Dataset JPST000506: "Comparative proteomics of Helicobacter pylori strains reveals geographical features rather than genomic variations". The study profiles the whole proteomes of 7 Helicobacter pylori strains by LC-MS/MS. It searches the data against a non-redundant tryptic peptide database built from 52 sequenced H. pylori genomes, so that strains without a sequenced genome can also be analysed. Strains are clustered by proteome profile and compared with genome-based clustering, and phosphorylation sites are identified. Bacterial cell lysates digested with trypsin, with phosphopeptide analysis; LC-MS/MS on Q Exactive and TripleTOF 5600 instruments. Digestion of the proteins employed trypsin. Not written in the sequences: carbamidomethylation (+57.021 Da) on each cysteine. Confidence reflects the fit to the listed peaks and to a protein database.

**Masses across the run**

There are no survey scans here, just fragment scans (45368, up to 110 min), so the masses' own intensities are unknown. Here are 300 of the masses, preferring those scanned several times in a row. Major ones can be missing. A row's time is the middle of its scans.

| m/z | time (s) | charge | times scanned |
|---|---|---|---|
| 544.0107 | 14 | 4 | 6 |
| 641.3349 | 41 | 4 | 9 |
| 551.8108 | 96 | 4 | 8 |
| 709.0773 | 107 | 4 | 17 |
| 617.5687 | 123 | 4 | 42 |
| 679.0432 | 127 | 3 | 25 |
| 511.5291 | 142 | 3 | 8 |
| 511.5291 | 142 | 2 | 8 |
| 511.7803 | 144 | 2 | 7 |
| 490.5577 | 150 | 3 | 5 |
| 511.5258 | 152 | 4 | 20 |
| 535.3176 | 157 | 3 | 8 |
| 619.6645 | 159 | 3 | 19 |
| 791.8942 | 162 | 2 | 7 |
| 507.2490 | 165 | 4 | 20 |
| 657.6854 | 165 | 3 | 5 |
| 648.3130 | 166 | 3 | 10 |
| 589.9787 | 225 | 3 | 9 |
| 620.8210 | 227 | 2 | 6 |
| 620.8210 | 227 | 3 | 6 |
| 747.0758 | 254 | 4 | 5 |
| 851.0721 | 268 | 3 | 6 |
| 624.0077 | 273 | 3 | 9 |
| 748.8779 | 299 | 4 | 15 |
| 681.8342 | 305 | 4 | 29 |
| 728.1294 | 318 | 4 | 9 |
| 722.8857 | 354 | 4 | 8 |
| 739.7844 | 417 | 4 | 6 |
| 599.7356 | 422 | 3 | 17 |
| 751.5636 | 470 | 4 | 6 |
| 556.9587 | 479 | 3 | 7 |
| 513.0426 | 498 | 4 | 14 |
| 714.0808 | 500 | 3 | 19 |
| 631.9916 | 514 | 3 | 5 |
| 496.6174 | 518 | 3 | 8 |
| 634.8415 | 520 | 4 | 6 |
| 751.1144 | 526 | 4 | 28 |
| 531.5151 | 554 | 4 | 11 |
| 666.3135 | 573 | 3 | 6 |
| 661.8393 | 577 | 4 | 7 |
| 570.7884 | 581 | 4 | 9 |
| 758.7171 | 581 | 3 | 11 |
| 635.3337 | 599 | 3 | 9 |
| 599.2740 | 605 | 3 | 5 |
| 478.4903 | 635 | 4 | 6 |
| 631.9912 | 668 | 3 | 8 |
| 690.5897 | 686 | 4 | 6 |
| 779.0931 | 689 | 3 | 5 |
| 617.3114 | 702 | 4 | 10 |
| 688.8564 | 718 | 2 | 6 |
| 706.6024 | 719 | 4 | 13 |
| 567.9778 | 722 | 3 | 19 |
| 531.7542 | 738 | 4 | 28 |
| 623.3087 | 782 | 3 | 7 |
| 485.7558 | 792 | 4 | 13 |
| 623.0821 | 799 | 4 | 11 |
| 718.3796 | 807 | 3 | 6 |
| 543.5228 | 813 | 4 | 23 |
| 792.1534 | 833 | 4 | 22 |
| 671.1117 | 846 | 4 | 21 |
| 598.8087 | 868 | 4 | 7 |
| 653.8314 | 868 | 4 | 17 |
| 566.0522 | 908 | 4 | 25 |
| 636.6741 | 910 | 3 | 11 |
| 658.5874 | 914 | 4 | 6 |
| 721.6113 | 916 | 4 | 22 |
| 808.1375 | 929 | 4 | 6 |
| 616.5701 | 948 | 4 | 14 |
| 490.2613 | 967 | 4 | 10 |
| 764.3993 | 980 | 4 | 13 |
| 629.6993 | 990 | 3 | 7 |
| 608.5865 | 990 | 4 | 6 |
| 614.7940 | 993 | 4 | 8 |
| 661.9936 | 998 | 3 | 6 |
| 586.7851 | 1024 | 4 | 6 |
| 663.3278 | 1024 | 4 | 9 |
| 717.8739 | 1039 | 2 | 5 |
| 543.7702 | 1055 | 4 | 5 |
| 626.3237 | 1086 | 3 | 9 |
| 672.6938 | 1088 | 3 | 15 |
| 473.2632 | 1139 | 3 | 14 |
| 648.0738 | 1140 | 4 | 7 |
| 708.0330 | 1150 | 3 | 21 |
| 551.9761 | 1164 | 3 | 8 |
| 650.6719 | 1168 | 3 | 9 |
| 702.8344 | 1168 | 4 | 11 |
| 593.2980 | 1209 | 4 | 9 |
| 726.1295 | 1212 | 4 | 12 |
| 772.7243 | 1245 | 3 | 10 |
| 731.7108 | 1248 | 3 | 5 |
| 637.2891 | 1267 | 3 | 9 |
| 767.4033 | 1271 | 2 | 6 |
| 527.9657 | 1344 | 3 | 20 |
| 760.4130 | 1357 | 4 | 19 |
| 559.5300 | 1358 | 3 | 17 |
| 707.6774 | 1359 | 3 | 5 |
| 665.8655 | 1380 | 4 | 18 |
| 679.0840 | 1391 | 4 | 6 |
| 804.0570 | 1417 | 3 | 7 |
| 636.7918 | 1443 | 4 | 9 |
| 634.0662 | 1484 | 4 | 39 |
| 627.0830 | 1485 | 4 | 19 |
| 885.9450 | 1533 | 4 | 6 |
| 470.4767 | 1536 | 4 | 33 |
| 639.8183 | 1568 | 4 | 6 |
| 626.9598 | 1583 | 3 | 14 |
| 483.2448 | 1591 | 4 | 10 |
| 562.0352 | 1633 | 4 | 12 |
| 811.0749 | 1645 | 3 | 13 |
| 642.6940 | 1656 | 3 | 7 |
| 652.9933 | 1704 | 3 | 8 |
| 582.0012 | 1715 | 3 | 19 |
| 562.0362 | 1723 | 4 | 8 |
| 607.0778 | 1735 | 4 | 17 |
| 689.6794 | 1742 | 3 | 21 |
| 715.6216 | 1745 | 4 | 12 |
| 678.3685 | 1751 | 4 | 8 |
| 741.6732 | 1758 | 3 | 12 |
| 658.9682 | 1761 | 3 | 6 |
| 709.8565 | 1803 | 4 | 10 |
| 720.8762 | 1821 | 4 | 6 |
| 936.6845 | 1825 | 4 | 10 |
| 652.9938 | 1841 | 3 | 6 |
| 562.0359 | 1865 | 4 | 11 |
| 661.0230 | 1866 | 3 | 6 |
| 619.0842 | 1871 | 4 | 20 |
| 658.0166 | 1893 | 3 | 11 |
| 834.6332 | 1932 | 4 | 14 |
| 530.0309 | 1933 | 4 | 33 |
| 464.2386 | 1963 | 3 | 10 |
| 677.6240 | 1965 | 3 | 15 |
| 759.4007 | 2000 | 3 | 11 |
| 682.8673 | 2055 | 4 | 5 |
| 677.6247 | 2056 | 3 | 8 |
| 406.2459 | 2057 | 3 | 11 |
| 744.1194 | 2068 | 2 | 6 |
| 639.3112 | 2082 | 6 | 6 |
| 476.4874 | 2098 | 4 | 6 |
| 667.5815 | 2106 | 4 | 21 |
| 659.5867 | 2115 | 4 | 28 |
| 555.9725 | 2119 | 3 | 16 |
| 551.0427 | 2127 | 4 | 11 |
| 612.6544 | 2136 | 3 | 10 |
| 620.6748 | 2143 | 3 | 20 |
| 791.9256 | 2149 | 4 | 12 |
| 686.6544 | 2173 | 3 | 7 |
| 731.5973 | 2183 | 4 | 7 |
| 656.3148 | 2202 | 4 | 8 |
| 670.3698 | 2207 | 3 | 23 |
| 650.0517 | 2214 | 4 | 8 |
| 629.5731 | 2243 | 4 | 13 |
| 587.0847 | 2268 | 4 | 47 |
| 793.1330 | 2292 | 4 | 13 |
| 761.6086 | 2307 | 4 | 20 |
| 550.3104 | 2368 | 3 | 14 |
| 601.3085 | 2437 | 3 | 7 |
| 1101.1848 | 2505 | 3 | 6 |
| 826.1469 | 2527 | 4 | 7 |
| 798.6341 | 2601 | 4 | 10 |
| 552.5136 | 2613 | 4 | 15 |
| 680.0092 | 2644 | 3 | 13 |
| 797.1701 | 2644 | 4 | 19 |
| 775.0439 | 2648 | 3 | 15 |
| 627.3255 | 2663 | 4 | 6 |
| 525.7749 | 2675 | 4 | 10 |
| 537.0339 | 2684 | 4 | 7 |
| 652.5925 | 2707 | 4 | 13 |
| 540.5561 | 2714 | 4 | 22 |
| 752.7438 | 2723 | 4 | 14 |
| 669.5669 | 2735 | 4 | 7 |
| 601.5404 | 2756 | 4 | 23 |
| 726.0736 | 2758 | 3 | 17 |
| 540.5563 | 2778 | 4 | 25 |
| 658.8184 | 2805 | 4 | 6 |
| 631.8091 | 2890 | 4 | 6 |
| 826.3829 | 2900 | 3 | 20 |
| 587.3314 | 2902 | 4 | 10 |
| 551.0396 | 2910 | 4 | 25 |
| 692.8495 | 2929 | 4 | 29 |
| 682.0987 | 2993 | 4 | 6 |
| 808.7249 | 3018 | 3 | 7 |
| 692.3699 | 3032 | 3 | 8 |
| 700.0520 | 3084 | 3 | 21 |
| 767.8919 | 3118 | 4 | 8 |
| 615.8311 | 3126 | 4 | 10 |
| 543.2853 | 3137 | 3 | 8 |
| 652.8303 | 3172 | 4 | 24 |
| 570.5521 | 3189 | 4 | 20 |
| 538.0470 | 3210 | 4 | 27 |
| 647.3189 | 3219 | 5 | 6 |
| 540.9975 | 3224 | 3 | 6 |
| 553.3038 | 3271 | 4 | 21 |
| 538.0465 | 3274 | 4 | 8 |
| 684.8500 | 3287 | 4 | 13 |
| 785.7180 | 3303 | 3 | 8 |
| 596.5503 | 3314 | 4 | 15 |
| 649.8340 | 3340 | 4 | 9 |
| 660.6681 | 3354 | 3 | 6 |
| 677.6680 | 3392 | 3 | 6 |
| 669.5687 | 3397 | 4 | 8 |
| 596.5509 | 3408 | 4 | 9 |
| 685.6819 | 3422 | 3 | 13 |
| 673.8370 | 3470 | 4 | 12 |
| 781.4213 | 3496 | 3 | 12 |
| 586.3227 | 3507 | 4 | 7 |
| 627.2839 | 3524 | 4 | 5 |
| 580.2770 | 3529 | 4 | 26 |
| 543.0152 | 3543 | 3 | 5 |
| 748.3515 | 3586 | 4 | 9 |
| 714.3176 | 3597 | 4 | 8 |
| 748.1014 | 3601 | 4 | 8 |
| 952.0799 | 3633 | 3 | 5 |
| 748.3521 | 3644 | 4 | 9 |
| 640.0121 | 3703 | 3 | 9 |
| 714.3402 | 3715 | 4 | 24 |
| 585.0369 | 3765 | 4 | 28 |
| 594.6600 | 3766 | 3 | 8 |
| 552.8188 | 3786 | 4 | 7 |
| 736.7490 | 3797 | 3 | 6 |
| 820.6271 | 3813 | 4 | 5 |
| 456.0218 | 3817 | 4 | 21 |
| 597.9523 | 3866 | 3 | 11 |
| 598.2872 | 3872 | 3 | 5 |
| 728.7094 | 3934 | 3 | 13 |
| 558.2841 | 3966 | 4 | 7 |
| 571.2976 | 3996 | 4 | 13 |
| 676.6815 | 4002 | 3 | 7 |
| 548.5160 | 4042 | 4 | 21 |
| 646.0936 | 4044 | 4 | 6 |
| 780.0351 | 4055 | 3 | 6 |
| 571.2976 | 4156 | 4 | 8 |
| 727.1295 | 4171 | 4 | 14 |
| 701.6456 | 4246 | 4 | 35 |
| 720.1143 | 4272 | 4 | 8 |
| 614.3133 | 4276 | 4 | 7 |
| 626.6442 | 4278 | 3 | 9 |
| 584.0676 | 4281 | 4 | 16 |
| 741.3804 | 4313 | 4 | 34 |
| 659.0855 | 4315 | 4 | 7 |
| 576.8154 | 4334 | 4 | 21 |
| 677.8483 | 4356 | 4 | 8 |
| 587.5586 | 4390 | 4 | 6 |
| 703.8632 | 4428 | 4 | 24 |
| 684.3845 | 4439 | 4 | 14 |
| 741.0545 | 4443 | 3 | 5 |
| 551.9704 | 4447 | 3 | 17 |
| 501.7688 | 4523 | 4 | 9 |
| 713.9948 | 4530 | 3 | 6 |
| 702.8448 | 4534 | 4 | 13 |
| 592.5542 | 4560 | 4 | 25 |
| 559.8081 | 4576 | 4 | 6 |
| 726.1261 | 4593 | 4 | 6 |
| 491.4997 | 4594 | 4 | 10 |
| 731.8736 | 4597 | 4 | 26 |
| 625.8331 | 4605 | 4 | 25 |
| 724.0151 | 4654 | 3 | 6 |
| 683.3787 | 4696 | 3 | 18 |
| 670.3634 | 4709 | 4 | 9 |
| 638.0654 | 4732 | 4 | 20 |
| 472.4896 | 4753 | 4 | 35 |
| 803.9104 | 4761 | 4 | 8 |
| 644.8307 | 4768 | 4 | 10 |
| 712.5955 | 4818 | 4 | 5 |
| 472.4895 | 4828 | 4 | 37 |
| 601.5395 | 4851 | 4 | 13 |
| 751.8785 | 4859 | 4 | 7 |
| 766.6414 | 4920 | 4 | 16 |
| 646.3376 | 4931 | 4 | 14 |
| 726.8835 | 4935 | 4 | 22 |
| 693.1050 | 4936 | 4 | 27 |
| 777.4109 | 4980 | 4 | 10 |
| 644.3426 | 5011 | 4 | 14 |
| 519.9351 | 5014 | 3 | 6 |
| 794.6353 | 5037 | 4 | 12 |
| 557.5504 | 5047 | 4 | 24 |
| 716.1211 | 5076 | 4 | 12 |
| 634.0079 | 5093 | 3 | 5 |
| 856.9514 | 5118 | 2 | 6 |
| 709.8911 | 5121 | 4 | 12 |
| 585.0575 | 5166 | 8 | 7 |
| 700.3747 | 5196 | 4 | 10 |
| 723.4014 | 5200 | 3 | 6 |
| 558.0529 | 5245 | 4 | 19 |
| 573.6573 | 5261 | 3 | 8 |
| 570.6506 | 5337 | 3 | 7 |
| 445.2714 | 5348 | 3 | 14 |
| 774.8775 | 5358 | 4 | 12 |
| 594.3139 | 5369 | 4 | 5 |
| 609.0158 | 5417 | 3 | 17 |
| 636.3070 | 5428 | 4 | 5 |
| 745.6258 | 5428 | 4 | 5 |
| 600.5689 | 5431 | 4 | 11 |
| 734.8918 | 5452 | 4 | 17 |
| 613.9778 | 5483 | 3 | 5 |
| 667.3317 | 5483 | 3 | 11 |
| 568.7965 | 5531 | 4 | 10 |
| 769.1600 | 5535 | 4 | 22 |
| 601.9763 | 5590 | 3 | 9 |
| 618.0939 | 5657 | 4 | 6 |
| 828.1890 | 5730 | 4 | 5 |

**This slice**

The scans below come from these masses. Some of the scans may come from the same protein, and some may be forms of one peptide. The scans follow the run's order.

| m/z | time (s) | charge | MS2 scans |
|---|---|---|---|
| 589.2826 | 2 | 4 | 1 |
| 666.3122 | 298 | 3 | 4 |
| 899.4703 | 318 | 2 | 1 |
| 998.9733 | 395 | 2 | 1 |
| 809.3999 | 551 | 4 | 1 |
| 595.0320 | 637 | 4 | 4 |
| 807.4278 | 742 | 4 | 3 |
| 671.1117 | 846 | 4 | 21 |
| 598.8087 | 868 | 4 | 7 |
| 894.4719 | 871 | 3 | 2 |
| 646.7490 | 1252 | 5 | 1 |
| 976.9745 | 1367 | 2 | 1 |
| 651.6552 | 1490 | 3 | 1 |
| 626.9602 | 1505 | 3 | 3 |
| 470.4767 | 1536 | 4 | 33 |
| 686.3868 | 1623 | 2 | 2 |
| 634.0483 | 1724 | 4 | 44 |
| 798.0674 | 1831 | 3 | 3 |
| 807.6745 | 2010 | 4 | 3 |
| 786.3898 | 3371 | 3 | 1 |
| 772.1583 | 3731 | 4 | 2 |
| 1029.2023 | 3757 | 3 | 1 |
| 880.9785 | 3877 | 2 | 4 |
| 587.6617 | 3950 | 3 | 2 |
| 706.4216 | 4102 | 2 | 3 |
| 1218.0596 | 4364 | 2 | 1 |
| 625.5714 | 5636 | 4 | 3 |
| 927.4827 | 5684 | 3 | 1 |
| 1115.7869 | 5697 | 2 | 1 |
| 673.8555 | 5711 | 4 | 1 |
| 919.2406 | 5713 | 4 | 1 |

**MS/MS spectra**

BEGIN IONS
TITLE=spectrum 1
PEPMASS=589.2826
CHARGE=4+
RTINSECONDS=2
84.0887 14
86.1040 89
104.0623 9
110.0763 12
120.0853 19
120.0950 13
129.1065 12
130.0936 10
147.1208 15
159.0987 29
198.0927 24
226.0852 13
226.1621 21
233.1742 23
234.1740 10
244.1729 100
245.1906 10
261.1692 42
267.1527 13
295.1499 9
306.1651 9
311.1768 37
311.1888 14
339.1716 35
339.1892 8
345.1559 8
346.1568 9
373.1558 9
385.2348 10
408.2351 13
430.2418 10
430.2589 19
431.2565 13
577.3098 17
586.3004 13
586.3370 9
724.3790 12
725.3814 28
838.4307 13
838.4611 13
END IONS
Top hit: none found

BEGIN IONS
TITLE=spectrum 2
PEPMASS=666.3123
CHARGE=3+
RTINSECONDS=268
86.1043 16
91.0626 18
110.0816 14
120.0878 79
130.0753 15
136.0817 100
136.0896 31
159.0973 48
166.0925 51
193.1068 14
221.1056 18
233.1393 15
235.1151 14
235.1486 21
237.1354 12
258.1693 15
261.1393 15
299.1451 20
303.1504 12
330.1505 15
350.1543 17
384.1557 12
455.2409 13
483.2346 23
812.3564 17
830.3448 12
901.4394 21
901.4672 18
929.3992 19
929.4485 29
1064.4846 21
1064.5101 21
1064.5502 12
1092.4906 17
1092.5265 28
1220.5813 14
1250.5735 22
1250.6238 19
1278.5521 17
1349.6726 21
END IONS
Top hit: YYRPYSVYWVYGYAF
Conf.: 90%
Source protein: a variant or close relative of Adhesin (alpB, A0PAR3)
Ions assigned: 166.0925 -> y1; 299.1451 -> a2; 384.1557 -> internal YGY; 455.2409 -> a3; 483.2346 -> b3; 812.3564 -> b6-18; 901.4672 -> a7; 929.4485 -> b7; 1064.5101 -> a8; 1092.5265 -> b8; 1278.5521 -> b9

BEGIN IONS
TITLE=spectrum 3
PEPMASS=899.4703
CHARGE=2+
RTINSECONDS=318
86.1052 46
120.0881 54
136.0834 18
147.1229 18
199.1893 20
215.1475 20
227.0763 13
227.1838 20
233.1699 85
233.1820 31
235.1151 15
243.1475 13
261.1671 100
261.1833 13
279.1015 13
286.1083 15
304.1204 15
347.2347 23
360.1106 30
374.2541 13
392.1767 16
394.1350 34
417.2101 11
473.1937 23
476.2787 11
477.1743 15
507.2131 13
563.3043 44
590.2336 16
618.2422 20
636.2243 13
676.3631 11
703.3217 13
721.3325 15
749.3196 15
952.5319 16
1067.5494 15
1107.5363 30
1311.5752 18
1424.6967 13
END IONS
Top hit: IFLLEDDYLLSESIK
Conf.: 99%
Source protein: Two-component regulator (BCM300_01308, A0A238GWL7)
Ions assigned: 233.1699 -> a2; 243.1475 -> b2-18; 261.1671 -> b2; 347.2347 -> y3; 374.2541 -> b3; 392.1767 -> internal DYL; 473.1937 -> internal LEDD; 476.2787 -> y4; 507.2131 -> internal DDYL; 563.3043 -> y5; 676.3631 -> y6; 952.5319 -> y8; 1067.5494 -> y9; 1424.6967 -> y12

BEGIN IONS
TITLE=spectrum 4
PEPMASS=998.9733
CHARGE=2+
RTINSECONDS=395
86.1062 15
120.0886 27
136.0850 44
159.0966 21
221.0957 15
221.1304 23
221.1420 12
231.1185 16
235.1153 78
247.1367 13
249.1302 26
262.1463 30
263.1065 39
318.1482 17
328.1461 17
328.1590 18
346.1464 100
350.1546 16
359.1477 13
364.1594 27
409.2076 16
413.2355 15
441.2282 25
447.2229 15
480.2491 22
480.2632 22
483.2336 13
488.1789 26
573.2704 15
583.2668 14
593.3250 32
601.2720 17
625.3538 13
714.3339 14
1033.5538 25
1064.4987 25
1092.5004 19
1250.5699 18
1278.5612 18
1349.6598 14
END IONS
Top hit: YYRPYSVYWVYGYAF
Conf.: 60%
Source protein: a variant or close relative of Adhesin (alpB, A0PAR3), if the peptide is right
Ions assigned: 483.2336 -> b3; 1092.5004 -> b8; 1278.5612 -> b9

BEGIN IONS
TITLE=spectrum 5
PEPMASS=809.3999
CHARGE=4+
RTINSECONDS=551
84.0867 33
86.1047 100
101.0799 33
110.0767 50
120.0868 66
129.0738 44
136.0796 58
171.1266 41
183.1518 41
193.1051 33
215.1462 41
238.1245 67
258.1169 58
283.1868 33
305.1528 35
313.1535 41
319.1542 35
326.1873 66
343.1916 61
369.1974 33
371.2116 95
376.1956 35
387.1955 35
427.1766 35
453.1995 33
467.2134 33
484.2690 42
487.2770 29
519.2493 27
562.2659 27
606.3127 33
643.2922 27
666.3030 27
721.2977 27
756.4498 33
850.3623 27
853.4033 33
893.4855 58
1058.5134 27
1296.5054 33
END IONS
Top hit: DLPPNTNFAGAIPAMEIHEWHHFLAHLR
Conf.: 60%
Source protein: UDP-3-O-acylglucosamine N-acyltransferase (lpxD, O24991), if the peptide is right
Ions assigned: 519.2493 -> b5-18; 756.4498 -> y6; 893.4855 -> y7

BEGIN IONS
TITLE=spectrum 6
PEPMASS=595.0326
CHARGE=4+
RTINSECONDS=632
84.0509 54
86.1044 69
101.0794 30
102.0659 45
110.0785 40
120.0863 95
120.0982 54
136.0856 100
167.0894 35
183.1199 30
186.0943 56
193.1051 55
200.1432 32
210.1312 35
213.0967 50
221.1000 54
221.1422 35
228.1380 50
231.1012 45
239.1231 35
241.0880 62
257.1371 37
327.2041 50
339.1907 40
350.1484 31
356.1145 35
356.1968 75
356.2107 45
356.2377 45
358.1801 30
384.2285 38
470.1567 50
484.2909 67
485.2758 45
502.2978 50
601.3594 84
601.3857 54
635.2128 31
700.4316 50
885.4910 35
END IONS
Top hit: EEDGGFM(+15.99)TFGYELGQVVQQVK
Conf.: 90%
Source protein: Adhesin (alpB, A0PAR3)
Ions assigned: 231.1012 -> a2; 241.0880 -> b2-18; 327.2041 -> internal QVV; 356.1145 -> b3-18; 470.1567 -> b5-18; 485.2758 -> y4-17; 502.2978 -> y4; 601.3594 -> y5; 635.2128 -> b6; 700.4316 -> y6; 885.4910 -> y8

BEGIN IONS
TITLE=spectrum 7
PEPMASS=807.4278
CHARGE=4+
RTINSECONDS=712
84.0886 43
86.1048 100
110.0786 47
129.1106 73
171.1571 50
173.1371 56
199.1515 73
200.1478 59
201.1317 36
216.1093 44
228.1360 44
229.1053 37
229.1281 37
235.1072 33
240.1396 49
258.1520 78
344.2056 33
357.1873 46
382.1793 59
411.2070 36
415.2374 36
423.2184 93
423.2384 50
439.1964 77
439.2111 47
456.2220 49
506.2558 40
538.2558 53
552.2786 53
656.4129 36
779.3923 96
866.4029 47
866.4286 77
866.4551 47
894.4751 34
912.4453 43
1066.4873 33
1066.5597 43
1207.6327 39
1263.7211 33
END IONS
Top hit: QVNGGLKPVFALGHSLGEVSAVSLSGALDFEK
Conf.: 60%
Source protein: Malonyl CoA-acyl carrier protein transacylase (AM496_01155, A0ABD4B7J0), if the peptide is right
Ions assigned: 228.1360 -> b2; 258.1520 -> y2-18; 382.1793 -> b4-17; 415.2374 -> internal PVFA; 423.2184 -> y3; 439.1964 -> b5-17; 456.2220 -> b5; 538.2558 -> y4; 552.2786 -> b6-17; 779.3923 -> y7; 866.4286 -> y8; 894.4751 -> b18-17(2+); 1066.5597 -> y10; 1263.7211 -> b13-18

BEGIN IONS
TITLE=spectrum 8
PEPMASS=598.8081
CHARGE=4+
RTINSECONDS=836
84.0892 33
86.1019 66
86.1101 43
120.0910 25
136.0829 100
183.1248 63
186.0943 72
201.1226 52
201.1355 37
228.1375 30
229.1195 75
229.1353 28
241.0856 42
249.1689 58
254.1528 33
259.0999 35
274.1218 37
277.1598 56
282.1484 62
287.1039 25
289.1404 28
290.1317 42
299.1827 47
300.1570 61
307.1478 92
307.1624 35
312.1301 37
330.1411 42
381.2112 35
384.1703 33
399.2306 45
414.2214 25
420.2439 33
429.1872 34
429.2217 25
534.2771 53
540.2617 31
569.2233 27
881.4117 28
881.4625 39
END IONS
Top hit: EVAVLGGGDTAVEEAIYLANICK
Conf.: 90%
Source protein: Thioredoxin reductase (trxB, P56431)
Ions assigned: 201.1226 -> a2; 228.1375 -> internal LGG; 229.1195 -> b2; 282.1484 -> b3-18; 287.1039 -> internal GGGD; 289.1404 -> y2-18; 300.1570 -> b3; 307.1478 -> y2; 381.2112 -> b4-18; 399.2306 -> b4; 420.2439 -> y3; 534.2771 -> y4; 881.4625 -> y7

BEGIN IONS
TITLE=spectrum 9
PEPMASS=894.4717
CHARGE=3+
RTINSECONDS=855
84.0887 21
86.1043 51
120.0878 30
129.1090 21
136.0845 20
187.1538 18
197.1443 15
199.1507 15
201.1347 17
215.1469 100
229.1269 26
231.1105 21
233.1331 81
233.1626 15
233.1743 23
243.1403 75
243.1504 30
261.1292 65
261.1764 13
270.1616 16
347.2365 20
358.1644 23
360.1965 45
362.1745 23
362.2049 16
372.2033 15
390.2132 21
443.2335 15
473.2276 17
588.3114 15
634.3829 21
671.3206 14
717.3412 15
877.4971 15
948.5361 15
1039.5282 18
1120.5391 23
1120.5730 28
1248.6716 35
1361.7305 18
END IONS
Top hit: IEFLTPYVVEEIKGDASGVSSLSIK
Conf.: 90%
Source protein: Thioredoxin reductase (trxB, P56431)
Ions assigned: 215.1469 -> a2; 243.1403 -> b2; 347.2365 -> y3; 358.1644 -> internal VEE; 360.1965 -> internal PYV; 362.1745 -> internal TPY; 362.2049 -> a3; 372.2033 -> b3-18; 390.2132 -> b3; 634.3829 -> y6; 717.3412 -> internal PYVVEE; 877.4971 -> y9; 948.5361 -> y10; 1039.5282 -> y20(2+); 1120.5730 -> y12; 1248.6716 -> y13; 1361.7305 -> y14

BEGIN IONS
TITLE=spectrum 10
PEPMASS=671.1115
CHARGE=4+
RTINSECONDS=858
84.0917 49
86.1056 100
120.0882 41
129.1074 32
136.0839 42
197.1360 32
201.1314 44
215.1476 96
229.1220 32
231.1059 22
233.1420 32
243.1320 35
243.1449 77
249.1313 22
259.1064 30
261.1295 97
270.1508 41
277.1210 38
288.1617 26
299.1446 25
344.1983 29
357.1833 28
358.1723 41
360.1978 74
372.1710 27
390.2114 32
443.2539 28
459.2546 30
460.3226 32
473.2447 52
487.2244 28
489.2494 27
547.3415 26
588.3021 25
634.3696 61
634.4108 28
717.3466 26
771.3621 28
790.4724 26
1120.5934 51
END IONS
The same neutral mass as scan 9, in a different charge state and at about the same time. Shared peaks include scan 9's b3, y6 and y12.
Top hit: IEFLTPYVVEEIKGDASGVSSLSIK
Conf.: 90%
Source protein: Thioredoxin reductase (trxB, P56431)
Ions assigned: 215.1476 -> a2; 243.1320 -> b2; 270.1508 -> internal SSL-18; 288.1617 -> internal SSL; 360.1978 -> internal PYV; 390.2114 -> b3; 460.3226 -> y4; 547.3415 -> y5; 588.3021 -> internal PYVVE; 634.3696 -> y6; 717.3466 -> internal PYVVEE; 790.4724 -> y8; 1120.5934 -> y12

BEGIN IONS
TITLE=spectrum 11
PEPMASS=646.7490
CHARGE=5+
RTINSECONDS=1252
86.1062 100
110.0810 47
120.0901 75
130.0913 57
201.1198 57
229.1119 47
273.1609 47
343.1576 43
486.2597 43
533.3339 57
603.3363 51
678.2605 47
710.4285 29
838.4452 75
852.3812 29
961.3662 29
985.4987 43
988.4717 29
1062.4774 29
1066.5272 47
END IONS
Top hit: no confident match

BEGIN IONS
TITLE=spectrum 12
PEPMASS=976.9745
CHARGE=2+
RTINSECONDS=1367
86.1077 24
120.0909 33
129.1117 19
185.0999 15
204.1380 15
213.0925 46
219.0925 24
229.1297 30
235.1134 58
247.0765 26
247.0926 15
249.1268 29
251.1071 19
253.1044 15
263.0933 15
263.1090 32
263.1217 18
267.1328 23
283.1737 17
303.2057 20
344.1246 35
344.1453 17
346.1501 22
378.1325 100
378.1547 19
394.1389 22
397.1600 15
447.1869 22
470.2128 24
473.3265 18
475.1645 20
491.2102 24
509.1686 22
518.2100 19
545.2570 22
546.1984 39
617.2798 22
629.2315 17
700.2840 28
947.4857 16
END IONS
Top hit: IDFDMVIATPDMMAVVGK
Conf.: 90%
Source protein: Large ribosomal subunit protein uL1 (rplA, P56029)
Ions assigned: 204.1380 -> y2; 229.1297 -> b2; 303.2057 -> y3; 473.3265 -> y5; 491.2102 -> b4; 947.4857 -> y9

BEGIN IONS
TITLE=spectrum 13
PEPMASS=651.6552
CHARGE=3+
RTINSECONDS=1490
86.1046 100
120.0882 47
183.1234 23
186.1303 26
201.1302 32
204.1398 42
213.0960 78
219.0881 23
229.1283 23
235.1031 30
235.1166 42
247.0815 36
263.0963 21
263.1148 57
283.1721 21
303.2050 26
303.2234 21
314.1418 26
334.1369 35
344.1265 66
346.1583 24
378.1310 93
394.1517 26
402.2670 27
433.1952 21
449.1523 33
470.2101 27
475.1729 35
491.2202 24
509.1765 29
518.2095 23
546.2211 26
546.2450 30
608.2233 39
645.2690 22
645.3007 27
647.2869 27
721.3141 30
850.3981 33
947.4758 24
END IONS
Same neutral mass as scan 12, in a different charge state, but 2 min later. The peaks in common include that scan's b2, b4, y2, y3 and y9.
Top hit: IDFDMVIATPDMMAVVGK
Conf.: 90%
Source protein: Large ribosomal subunit protein uL1 (rplA, P56029)
Ions assigned: 201.1302 -> a2; 204.1398 -> y2; 229.1283 -> b2; 303.2050 -> y3; 402.2670 -> y4; 491.2202 -> b4; 721.3141 -> b6; 850.3981 -> y8; 947.4758 -> y9

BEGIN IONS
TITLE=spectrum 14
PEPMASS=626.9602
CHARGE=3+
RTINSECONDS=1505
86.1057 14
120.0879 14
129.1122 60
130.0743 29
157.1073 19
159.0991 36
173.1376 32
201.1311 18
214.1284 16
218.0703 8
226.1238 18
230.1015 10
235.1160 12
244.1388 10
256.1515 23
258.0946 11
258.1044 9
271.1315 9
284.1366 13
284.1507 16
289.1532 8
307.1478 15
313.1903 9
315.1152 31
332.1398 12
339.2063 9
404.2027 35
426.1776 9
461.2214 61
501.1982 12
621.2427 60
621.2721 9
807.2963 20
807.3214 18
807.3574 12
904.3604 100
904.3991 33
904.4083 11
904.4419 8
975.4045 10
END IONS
Top hit: GVSLVDFWAPWCGPCK
Conf.: 99%
Source protein: Thioredoxin (trxA, A0A293UZF4)
Ions assigned: 226.1238 -> b3-18; 244.1388 -> b3; 307.1478 -> y2; 315.1152 -> internal CGP; 339.2063 -> b4-18; 404.2027 -> y3; 461.2214 -> y4; 501.1982 -> internal PWCG; 621.2427 -> y5; 621.2721 -> precursor-17(3+); 807.3214 -> y6; 904.3991 -> y7; 904.4419 -> b8; 975.4045 -> y8

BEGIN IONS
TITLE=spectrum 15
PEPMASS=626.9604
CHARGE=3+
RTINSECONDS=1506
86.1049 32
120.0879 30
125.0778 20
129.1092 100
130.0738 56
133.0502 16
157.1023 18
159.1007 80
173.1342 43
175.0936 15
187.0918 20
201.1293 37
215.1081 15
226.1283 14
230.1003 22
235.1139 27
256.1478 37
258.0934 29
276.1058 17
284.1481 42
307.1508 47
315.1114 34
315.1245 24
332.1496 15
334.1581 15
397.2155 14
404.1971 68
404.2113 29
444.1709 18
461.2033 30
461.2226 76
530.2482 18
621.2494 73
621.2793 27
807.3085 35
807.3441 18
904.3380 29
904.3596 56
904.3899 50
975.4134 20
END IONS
The same precursor as scan 14 and at about the same time. Recurring here: scan 14's y2, y3, y4, y5, y7 and y8.
Top hit: GVSLVDFWAPWCGPCK
Conf.: 99%
Source protein: Thioredoxin (trxA, A0A293UZF4)
Ions assigned: 157.1023 -> b2; 226.1283 -> b3-18; 307.1508 -> y2; 315.1114 -> internal CGP; 404.1971 -> y3; 444.1709 -> y7-17(2+); 461.2226 -> y4; 621.2494 -> y5; 621.2793 -> precursor-17(3+); 807.3441 -> y6; 904.3899 -> y7; 975.4134 -> y8

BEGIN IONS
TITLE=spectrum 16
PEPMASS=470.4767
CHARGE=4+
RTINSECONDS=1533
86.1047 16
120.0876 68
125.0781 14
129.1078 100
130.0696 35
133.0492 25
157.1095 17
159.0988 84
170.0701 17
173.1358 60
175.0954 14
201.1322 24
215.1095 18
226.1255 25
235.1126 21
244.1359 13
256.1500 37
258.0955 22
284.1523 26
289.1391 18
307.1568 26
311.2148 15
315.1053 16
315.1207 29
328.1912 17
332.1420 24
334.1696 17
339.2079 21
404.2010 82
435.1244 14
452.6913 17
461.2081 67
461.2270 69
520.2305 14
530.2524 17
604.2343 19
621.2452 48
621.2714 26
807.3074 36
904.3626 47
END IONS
Same neutral mass as scan 15, at another charge and at about the same time. Recurring here: scan 15's y3, y4 and y5.
Top hit: GVSLVDFWAPWCGPCK
Conf.: 90%
Source protein: Thioredoxin (trxA, A0A293UZF4)
Ions assigned: 226.1255 -> b3-18; 244.1359 -> b3; 315.1053 -> internal CGP; 339.2079 -> b4-18; 404.2010 -> y3; 452.6913 -> y7(2+); 461.2270 -> y4; 604.2343 -> y5-17; 621.2452 -> y5; 807.3074 -> y6; 904.3626 -> y7

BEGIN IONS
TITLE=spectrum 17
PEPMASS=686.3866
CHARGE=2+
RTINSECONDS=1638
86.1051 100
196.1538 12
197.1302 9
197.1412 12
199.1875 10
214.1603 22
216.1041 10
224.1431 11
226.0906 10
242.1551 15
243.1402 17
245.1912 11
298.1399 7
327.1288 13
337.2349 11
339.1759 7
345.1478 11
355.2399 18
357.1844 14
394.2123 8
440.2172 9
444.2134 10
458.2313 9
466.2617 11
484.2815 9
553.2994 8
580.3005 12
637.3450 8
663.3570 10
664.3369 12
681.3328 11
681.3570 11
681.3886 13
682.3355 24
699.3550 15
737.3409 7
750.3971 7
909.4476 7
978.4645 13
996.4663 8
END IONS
Top hit: QILENTIDSLIL
Conf.: 90%
Source protein: Purine-nucleoside phosphorylase (F7218_02830, A0A7K1NZK8)
Ions assigned: 214.1603 -> a2; 224.1431 -> b2-18; 242.1551 -> b2; 245.1912 -> y2; 337.2349 -> b3-18; 339.1759 -> internal LEN-18; 345.1478 -> internal ENT; 355.2399 -> b3; 357.1844 -> internal LEN; 444.2134 -> internal NTID; 458.2313 -> internal LENT; 466.2617 -> b4-18; 484.2815 -> b4; 681.3570 -> b6-18; 682.3355 -> b6-17

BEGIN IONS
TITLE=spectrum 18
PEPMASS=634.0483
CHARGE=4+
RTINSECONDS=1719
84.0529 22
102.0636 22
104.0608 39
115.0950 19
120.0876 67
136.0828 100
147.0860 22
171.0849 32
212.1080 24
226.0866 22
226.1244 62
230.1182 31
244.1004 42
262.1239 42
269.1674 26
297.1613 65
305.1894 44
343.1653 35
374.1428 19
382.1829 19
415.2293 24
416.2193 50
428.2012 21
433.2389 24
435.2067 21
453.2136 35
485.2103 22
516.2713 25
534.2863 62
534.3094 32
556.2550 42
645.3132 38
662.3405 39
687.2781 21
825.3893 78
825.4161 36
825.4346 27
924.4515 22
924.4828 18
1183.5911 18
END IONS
Top hit: SSPAGAMGAMFNEVTSAVYQTQGTK
Conf.: 90%
Source protein: 2-ketoisovalerate ferredoxin oxidoreductase (DD751_02655, A0A496H9H5)
Ions assigned: 297.1613 -> internal PAGA; 305.1894 -> y3; 343.1653 -> b4; 382.1829 -> b5-18; 415.2293 -> y4-18; 416.2193 -> y4-17; 428.2012 -> internal PAGAM; 433.2389 -> y4; 453.2136 -> b6-18; 485.2103 -> internal PAGAMG; 516.2713 -> y5-18; 534.2863 -> y5; 645.3132 -> y6-17; 662.3405 -> y6; 825.4161 -> y7; 924.4828 -> y8; 1183.5911 -> y11

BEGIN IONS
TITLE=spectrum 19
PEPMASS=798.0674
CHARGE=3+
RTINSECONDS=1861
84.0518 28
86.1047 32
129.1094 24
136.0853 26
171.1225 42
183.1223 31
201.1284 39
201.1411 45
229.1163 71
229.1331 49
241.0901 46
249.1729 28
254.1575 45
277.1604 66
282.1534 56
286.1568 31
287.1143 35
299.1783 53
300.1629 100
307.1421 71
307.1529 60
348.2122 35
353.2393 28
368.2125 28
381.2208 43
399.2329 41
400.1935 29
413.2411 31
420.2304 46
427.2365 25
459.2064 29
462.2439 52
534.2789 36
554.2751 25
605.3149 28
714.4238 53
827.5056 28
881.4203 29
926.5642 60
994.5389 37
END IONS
The same neutral mass as scan 8, in a different charge state, but 17 min later. Shared peaks include that scan's b2, b3, b4, y2 and y4.
Top hit: EVAVLGGGDTAVEEAIYLANICK
Conf.: 90%
Source protein: Thioredoxin reductase (trxB, P56431)
Ions assigned: 201.1284 -> a2; 229.1163 -> b2; 282.1534 -> b3-18; 299.1783 -> internal LAN; 300.1629 -> b3; 307.1421 -> y2; 381.2208 -> b4-18; 399.2329 -> b4; 420.2304 -> y3; 459.2064 -> internal ANIC; 462.2439 -> internal YLAN; 534.2789 -> y4; 605.3149 -> y5; 881.4203 -> y7; 994.5389 -> y8

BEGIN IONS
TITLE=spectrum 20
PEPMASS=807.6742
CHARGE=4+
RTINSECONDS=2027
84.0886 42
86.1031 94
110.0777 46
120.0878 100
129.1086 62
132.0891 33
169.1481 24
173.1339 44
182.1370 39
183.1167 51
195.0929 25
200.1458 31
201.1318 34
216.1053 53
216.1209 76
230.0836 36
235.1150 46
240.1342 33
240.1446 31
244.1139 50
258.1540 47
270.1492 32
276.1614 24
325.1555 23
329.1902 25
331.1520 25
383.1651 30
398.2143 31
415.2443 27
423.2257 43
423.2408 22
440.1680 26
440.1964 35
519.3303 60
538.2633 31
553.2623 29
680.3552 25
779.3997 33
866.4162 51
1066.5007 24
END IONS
Top hit: QVDGGLKPVFALGHSLGEVSAVSLSGALDFEK
Conf.: 60%
Source protein: Malonyl CoA-acyl carrier protein transacylase (AM496_01155, A0ABD4B7J0) (or a close relative), if the peptide is right
Ions assigned: 200.1458 -> a2; 258.1540 -> y2-18; 276.1614 -> y2; 325.1555 -> b3-18; 383.1651 -> b4-17; 398.2143 -> b8(2+); 423.2257 -> y3; 440.1680 -> b5-17; 538.2633 -> y4; 553.2623 -> b6-17; 680.3552 -> b7-18; 779.3997 -> y7; 866.4162 -> y8; 1066.5007 -> y10

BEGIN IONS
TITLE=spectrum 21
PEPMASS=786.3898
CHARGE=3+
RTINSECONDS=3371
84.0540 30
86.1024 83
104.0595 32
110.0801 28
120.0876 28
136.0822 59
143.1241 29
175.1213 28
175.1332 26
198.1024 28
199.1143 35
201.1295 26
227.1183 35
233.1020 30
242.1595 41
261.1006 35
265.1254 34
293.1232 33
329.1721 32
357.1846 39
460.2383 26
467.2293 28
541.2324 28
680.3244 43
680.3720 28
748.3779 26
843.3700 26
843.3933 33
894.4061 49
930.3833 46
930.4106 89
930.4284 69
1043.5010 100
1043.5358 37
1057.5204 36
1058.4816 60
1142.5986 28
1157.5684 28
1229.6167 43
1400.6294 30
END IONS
Top hit: EMLQGLASGIQSVISYGYEGVR
Conf.: 90%
Source protein: Nucleoside permease (RGC53_07410, A0AAW8XHM5)
Ions assigned: 175.1213 -> y1; 233.1020 -> a2; 261.1006 -> b2; 460.2383 -> y4; 541.2324 -> b5-18; 680.3244 -> y6; 843.3933 -> y7; 930.4284 -> y8; 1043.5010 -> y9; 1142.5986 -> y10; 1229.6167 -> y11

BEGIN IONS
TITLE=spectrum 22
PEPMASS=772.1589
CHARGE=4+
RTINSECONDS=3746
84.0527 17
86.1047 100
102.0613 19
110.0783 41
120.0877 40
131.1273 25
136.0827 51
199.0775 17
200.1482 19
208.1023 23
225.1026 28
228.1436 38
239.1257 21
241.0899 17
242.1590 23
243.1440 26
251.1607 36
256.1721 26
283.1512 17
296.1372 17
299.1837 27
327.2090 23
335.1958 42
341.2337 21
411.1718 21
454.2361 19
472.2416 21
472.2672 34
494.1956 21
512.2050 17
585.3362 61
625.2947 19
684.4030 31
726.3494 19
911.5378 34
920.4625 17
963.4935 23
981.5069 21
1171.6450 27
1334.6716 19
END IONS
Top hit: IKGVVITHGTDTLEESAYFLNLVLHSTK
Conf.: 50%
Other candidates: IQGVVITHGTDTLEESAYFLNLVLHSTK (10%)
More than one sequence is compatible with the scan.
Ions assigned for the leading candidate: 296.1372 -> internal THG; 335.1958 -> y3; 454.2361 -> y4-18; 472.2416 -> y4; 585.3362 -> y5; 684.4030 -> y6; 911.5378 -> y8; 1171.6450 -> y10

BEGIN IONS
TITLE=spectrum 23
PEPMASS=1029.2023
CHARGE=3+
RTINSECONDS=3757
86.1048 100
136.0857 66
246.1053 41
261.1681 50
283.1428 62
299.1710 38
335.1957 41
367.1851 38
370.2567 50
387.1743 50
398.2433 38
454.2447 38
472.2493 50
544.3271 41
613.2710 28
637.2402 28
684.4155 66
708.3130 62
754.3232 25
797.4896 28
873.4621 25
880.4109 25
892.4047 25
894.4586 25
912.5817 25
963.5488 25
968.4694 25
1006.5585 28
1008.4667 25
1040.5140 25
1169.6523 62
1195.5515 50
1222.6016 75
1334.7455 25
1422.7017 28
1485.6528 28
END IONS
Top hit: IQGVVITHGTDTLEESAYFLNLVLHSTK
Conf.: 90%
Source protein: Probable L-asparaginase (ECC12_03450, A0A438PV41)
Ions assigned: 299.1710 -> b3; 335.1957 -> y3; 398.2433 -> b4; 454.2447 -> y4-18; 472.2493 -> y4; 684.4155 -> y6; 797.4896 -> y7; 1006.5585 -> b10; 1040.5140 -> y18(2+); 1222.6016 -> b12; 1334.7455 -> y11; 1422.7017 -> y26(2+)

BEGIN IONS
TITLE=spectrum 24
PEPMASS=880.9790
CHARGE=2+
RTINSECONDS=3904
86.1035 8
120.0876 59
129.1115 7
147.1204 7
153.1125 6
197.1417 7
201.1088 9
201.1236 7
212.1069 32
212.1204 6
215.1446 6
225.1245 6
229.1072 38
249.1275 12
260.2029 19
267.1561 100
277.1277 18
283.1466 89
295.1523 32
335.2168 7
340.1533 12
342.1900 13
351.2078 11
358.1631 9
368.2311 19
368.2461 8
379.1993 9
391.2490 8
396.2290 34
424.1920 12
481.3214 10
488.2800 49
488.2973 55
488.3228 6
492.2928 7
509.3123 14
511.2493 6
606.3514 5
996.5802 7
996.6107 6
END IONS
Top hit: FFELDIPNALIPMIK
Conf.: 90%
Source protein: Acid--amine ligase YgiC (ygiC, A0AAD1G4H9)
Ions assigned: 120.0876 -> a1; 147.1204 -> y1; 260.2029 -> y2; 267.1561 -> a2; 277.1277 -> b2-18; 283.1466 -> internal PNA; 295.1523 -> b2; 340.1533 -> internal ELD-18; 342.1900 -> internal IPM; 358.1631 -> internal ELD; 391.2490 -> y3; 396.2290 -> internal IPNA; 424.1920 -> b3; 488.2973 -> y4; 509.3123 -> internal PNALI; 996.5802 -> y9

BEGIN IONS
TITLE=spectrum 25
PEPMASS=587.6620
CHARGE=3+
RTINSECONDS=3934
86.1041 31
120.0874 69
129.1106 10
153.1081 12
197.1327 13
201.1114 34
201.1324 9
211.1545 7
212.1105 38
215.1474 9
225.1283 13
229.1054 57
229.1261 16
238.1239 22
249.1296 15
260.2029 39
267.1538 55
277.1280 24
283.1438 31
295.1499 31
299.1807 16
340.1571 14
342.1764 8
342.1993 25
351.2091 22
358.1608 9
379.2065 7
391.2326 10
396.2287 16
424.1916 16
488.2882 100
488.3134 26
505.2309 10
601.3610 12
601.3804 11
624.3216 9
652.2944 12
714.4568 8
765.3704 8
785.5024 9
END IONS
Same neutral mass as scan 24, in a different charge state. Shared peaks include scan 24's b2, b3, y2 and y4.
Top hit: FFELDIPNALIPMIK
Conf.: 99%
Source protein: Acid--amine ligase YgiC (ygiC, A0AAD1G4H9)
Ions assigned: 260.2029 -> y2; 267.1538 -> a2; 277.1280 -> b2-18; 283.1438 -> internal PNA; 295.1499 -> b2; 340.1571 -> internal ELD-18; 342.1993 -> internal LDI; 358.1608 -> internal ELD; 391.2326 -> y3; 396.2287 -> internal IPNA; 424.1916 -> b3; 488.2882 -> y4; 505.2309 -> internal FELD; 601.3804 -> y5; 652.2944 -> b5; 714.4568 -> y6; 765.3704 -> b6; 785.5024 -> y7

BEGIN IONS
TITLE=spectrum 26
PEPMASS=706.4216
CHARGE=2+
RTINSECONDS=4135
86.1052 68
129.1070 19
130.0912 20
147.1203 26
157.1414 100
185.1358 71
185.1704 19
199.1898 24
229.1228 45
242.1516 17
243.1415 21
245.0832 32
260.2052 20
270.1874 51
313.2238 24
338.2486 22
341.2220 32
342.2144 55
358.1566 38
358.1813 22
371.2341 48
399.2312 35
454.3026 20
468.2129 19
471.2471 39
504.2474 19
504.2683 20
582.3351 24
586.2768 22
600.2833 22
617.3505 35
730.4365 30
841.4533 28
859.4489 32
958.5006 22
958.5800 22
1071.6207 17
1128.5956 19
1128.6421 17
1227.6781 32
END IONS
Top hit: AIVGLVEILDELK
Conf.: 99%
Source protein: Adenosylmethionine-8-amino-7-oxononanoate aminotransferase (bioA, A0AAW9KP82)
Ions assigned: 130.0912 -> y1-17; 185.1358 -> b2; 260.2052 -> y2; 313.2238 -> a4; 341.2220 -> b4; 358.1566 -> internal LDE; 371.2341 -> y3-18; 399.2312 -> internal GLVE; 454.3026 -> b5; 471.2471 -> y8-17(2+); 504.2683 -> y4; 617.3505 -> y5; 730.4365 -> y6; 841.4533 -> y7-18; 859.4489 -> y7; 958.5800 -> y8; 1071.6207 -> y9; 1128.6421 -> y10; 1227.6781 -> y11

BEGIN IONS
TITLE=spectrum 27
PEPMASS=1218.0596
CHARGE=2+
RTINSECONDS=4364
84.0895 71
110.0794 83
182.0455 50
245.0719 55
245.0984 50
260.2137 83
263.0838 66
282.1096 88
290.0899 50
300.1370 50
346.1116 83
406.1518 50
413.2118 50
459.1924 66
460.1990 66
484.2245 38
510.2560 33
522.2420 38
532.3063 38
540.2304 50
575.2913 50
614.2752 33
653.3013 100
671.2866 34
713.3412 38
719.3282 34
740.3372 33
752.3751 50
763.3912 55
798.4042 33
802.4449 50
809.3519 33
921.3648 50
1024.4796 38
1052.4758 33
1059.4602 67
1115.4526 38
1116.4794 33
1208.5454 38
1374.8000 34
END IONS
Top hit: DM(+15.99)TIVHLCEIFEEINEDALK
Conf.: 60%
Source protein: 2-ketoisovalerate ferredoxin oxidoreductase (DD751_02655, A0A496H9H5), if the peptide is right
Ions assigned: 346.1116 -> b3-18; 459.1924 -> b4-18; 575.2913 -> y5; 713.3412 -> b6; 802.4449 -> y7; 1115.4526 -> b9

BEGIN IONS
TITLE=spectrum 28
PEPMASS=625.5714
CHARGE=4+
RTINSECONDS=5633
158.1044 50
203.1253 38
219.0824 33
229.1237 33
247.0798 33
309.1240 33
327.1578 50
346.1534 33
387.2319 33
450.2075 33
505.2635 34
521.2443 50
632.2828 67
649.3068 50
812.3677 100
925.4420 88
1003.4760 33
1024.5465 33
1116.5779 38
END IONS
Top hit: VSTATSSQGLALMVEVLYQASGMR
Conf.: 90%
Source protein: 2-ketoisovalerate ferredoxin oxidoreductase (DD751_02655, A0A496H9H5)
Ions assigned: 346.1534 -> y3-17; 450.2075 -> y4; 505.2635 -> internal EVLY; 521.2443 -> y5; 632.2828 -> y6-17; 649.3068 -> y6; 812.3677 -> y7; 925.4420 -> y8; 1003.4760 -> b11; 1116.5779 -> b12

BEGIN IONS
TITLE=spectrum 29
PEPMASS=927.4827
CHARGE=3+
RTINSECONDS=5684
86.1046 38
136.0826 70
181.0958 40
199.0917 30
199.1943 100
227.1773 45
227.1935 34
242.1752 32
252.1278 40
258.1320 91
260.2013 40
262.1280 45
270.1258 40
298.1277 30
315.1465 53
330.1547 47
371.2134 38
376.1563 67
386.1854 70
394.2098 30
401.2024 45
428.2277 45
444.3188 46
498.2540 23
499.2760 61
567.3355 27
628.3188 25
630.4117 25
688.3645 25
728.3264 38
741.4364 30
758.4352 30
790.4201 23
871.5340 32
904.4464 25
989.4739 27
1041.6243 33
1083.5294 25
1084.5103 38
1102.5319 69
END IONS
Top hit: LLEFNADTPTMLYETAVIQWALLK
Conf.: 90%
Source protein: Acid--amine ligase YgiC (ygiC, A0AAD1G4H9)
Ions assigned: 227.1773 -> b2; 260.2013 -> y2; 371.2134 -> y6-17(2+); 386.1854 -> internal QWA; 401.2024 -> internal ETAV; 428.2277 -> internal IQW; 444.3188 -> y4; 630.4117 -> y5; 688.3645 -> b6; 741.4364 -> y6-17; 758.4352 -> y6; 871.5340 -> y7; 904.4464 -> b8; 1041.6243 -> y9; 1084.5103 -> b10-18; 1102.5319 -> b10

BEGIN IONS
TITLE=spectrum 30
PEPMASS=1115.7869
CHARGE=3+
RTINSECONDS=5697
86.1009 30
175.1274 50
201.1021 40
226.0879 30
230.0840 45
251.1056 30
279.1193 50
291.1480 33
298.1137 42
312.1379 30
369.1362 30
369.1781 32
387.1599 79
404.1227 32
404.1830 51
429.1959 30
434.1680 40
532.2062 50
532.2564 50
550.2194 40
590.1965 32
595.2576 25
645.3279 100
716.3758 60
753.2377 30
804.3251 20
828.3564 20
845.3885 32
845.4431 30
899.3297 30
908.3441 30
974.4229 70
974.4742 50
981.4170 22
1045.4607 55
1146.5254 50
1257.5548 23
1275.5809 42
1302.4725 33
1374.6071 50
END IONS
Top hit: EADAYYDACNELYDMFVETAEEAIQNDR
Conf.: 99%
Source protein: Acid--amine ligase YgiC (ygiC, A0AAD1G4H9)
Ions assigned: 279.1193 -> internal MF; 298.1137 -> b3-18; 369.1362 -> b4-18; 387.1599 -> b4; 404.1227 -> internal CNE; 404.1830 -> y3; 532.2062 -> b5-18; 532.2564 -> y4; 550.2194 -> b5; 645.3279 -> y5; 716.3758 -> y6; 828.3564 -> y7-17; 845.3885 -> y7; 899.3297 -> b8; 974.4742 -> y8; 1045.4607 -> y9; 1146.5254 -> y10; 1257.5548 -> y11-18; 1275.5809 -> y11; 1302.4725 -> b11; 1374.6071 -> y12

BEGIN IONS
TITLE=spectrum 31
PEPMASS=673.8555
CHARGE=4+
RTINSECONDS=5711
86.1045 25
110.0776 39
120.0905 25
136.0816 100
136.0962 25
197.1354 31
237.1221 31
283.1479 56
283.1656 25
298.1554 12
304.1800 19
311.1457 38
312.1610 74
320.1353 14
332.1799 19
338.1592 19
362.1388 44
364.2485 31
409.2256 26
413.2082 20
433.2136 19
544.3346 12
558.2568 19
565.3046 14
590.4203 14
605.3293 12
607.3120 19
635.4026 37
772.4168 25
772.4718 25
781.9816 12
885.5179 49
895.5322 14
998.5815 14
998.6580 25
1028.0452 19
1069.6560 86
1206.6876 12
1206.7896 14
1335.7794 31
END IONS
Top hit: YFMPVDTYIGGIEHAILHLLYAR
Conf.: 90%
Source protein: Leucine--tRNA ligase (leuS, Q9ZJ63)
Ions assigned: 136.0816 -> a1; 283.1479 -> a2; 311.1457 -> b2; 312.1610 -> internal PVD; 409.2256 -> y3; 413.2082 -> internal PVDT; 635.4026 -> y5; 772.4718 -> y6; 781.9816 -> y14(2+); 885.5179 -> y7; 998.5815 -> y8; 1028.0452 -> y18(2+); 1069.6560 -> y9; 1206.6876 -> y10; 1335.7794 -> y11

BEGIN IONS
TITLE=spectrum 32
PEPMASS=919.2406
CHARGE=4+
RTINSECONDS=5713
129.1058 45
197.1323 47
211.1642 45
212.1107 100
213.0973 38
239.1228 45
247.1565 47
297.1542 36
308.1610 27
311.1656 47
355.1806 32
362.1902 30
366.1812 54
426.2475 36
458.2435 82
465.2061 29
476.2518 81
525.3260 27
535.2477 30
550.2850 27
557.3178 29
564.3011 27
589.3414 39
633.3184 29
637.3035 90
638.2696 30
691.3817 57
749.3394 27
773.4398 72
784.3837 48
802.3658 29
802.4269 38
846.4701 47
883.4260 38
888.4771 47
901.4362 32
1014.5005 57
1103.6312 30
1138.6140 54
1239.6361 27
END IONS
Top hit: ETNPNVFVIVDAITALGVEPLEITHIDALIGGSQK
Conf.: 90%
Source protein: a variant or close relative of Alanine--glyoxylate aminotransferase family protein (HG562_03265, A0AAE7TSC4)
Ions assigned: 311.1656 -> internal PNV; 362.1902 -> y3; 458.2435 -> y5-18; 476.2518 -> y5; 589.3414 -> y6; 637.3035 -> b6-18; 638.2696 -> b6-17; 691.3817 -> internal PLEITH; 773.4398 -> y8; 784.3837 -> b7-18; 802.3658 -> b7; 846.4701 -> y16(2+); 883.4260 -> b8-18; 888.4771 -> y9; 901.4362 -> b8; 1014.5005 -> b9; 1138.6140 -> y11; 1239.6361 -> y12

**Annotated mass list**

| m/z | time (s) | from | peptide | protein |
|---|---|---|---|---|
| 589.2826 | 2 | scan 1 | unlabelled | - |
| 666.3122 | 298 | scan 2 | YYRPYSVYWVYGYAF | a variant or close relative of alpB |
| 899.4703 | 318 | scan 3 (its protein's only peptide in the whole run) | IFLLEDDYLLSESIK | Two-component regulator (A0A238GWL7) (rests on one peptide) |
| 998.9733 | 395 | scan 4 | YYRPYSVYWVYGYAF (uncertain) | a variant or close relative of alpB, if the peptide is right |
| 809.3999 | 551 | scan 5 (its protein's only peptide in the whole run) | DLPPNTNFAGAIPAMEIHEWHHFLAHLR (uncertain) | lpxD, if the peptide is right (rests on one peptide) |
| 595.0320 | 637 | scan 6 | EEDGGFM(+15.99)TFGYELGQVVQQVK | alpB |
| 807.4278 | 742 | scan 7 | QVNGGLKPVFALGHSLGEVSAVSLSGALDFEK (uncertain) | Malonyl CoA-acyl carrier protein transacylase (A0ABD4B7J0), if the peptide is right |
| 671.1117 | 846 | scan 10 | IEFLTPYVVEEIKGDASGVSSLSIK | trxB |
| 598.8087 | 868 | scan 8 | EVAVLGGGDTAVEEAIYLANICK | trxB |
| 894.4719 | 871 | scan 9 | IEFLTPYVVEEIKGDASGVSSLSIK | trxB |
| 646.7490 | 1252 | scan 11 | unlabelled | - |
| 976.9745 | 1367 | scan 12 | IDFDMVIATPDMMAVVGK | rplA |
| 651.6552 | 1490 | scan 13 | IDFDMVIATPDMMAVVGK | rplA |
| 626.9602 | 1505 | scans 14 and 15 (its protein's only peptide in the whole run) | GVSLVDFWAPWCGPCK | trxA (rests on one peptide) |
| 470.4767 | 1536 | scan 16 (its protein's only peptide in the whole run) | GVSLVDFWAPWCGPCK | trxA (rests on one peptide) |
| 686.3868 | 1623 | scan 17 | QILENTIDSLIL | Purine-nucleoside phosphorylase (A0A7K1NZK8) |
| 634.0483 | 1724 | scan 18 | SSPAGAMGAMFNEVTSAVYQTQGTK | 2-ketoisovalerate ferredoxin oxidoreductase (A0A496H9H5) |
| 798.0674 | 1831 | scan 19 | EVAVLGGGDTAVEEAIYLANICK | trxB |
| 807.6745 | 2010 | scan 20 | QVDGGLKPVFALGHSLGEVSAVSLSGALDFEK (uncertain) | Malonyl CoA-acyl carrier protein transacylase (A0ABD4B7J0) (or a close relative), if the peptide is right |
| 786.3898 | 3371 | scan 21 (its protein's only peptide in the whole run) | EMLQGLASGIQSVISYGYEGVR | Nucleoside permease (A0AAW8XHM5) (rests on one peptide) |
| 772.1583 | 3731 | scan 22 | IKGVVITHGTDTLEESAYFLNLVLHSTK (uncertain) | - |
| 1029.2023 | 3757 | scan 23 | IQGVVITHGTDTLEESAYFLNLVLHSTK | Probable L-asparaginase (A0A438PV41) |
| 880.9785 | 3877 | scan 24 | FFELDIPNALIPMIK | ygiC |
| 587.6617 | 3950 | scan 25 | FFELDIPNALIPMIK | ygiC |
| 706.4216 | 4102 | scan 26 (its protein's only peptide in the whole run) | AIVGLVEILDELK | bioA (rests on one peptide) |
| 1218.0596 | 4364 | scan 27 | DM(+15.99)TIVHLCEIFEEINEDALK (uncertain) | 2-ketoisovalerate ferredoxin oxidoreductase (A0A496H9H5), if the peptide is right |
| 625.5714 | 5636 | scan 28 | VSTATSSQGLALMVEVLYQASGMR | 2-ketoisovalerate ferredoxin oxidoreductase (A0A496H9H5) |
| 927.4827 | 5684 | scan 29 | LLEFNADTPTMLYETAVIQWALLK | ygiC |
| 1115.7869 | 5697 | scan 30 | EADAYYDACNELYDMFVETAEEAIQNDR | ygiC |
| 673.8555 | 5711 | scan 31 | YFMPVDTYIGGIEHAILHLLYAR | leuS |
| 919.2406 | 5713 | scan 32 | ETNPNVFVIVDAITALGVEPLEITHIDALIGGSQK | a variant or close relative of Alanine--glyoxylate aminotransferase family protein (A0AAE7TSC4) |

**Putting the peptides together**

- Scans 2 and 6: 2 peptides of Adhesin (alpB, A0PAR3) or of its close relatives. Scan 4 may belong here too.
- Scans 8, 9, 10 and 19: 2 peptides of Thioredoxin reductase (trxB, P56431). These scans cover residues 145-167 and 194-218 of its 311 residues.
- Scans 18 and 28: 2 peptides of 2-ketoisovalerate ferredoxin oxidoreductase (DD751_02655, A0A496H9H5). These scans cover residues 82-105 and 328-352 of its 407 residues. Scan 27 may belong here too.
- Scans 24, 25, 29 and 30: 3 peptides of Acid--amine ligase YgiC (ygiC, A0AAD1G4H9). These scans cover residues 42-84 and 112-135 of its 390 residues.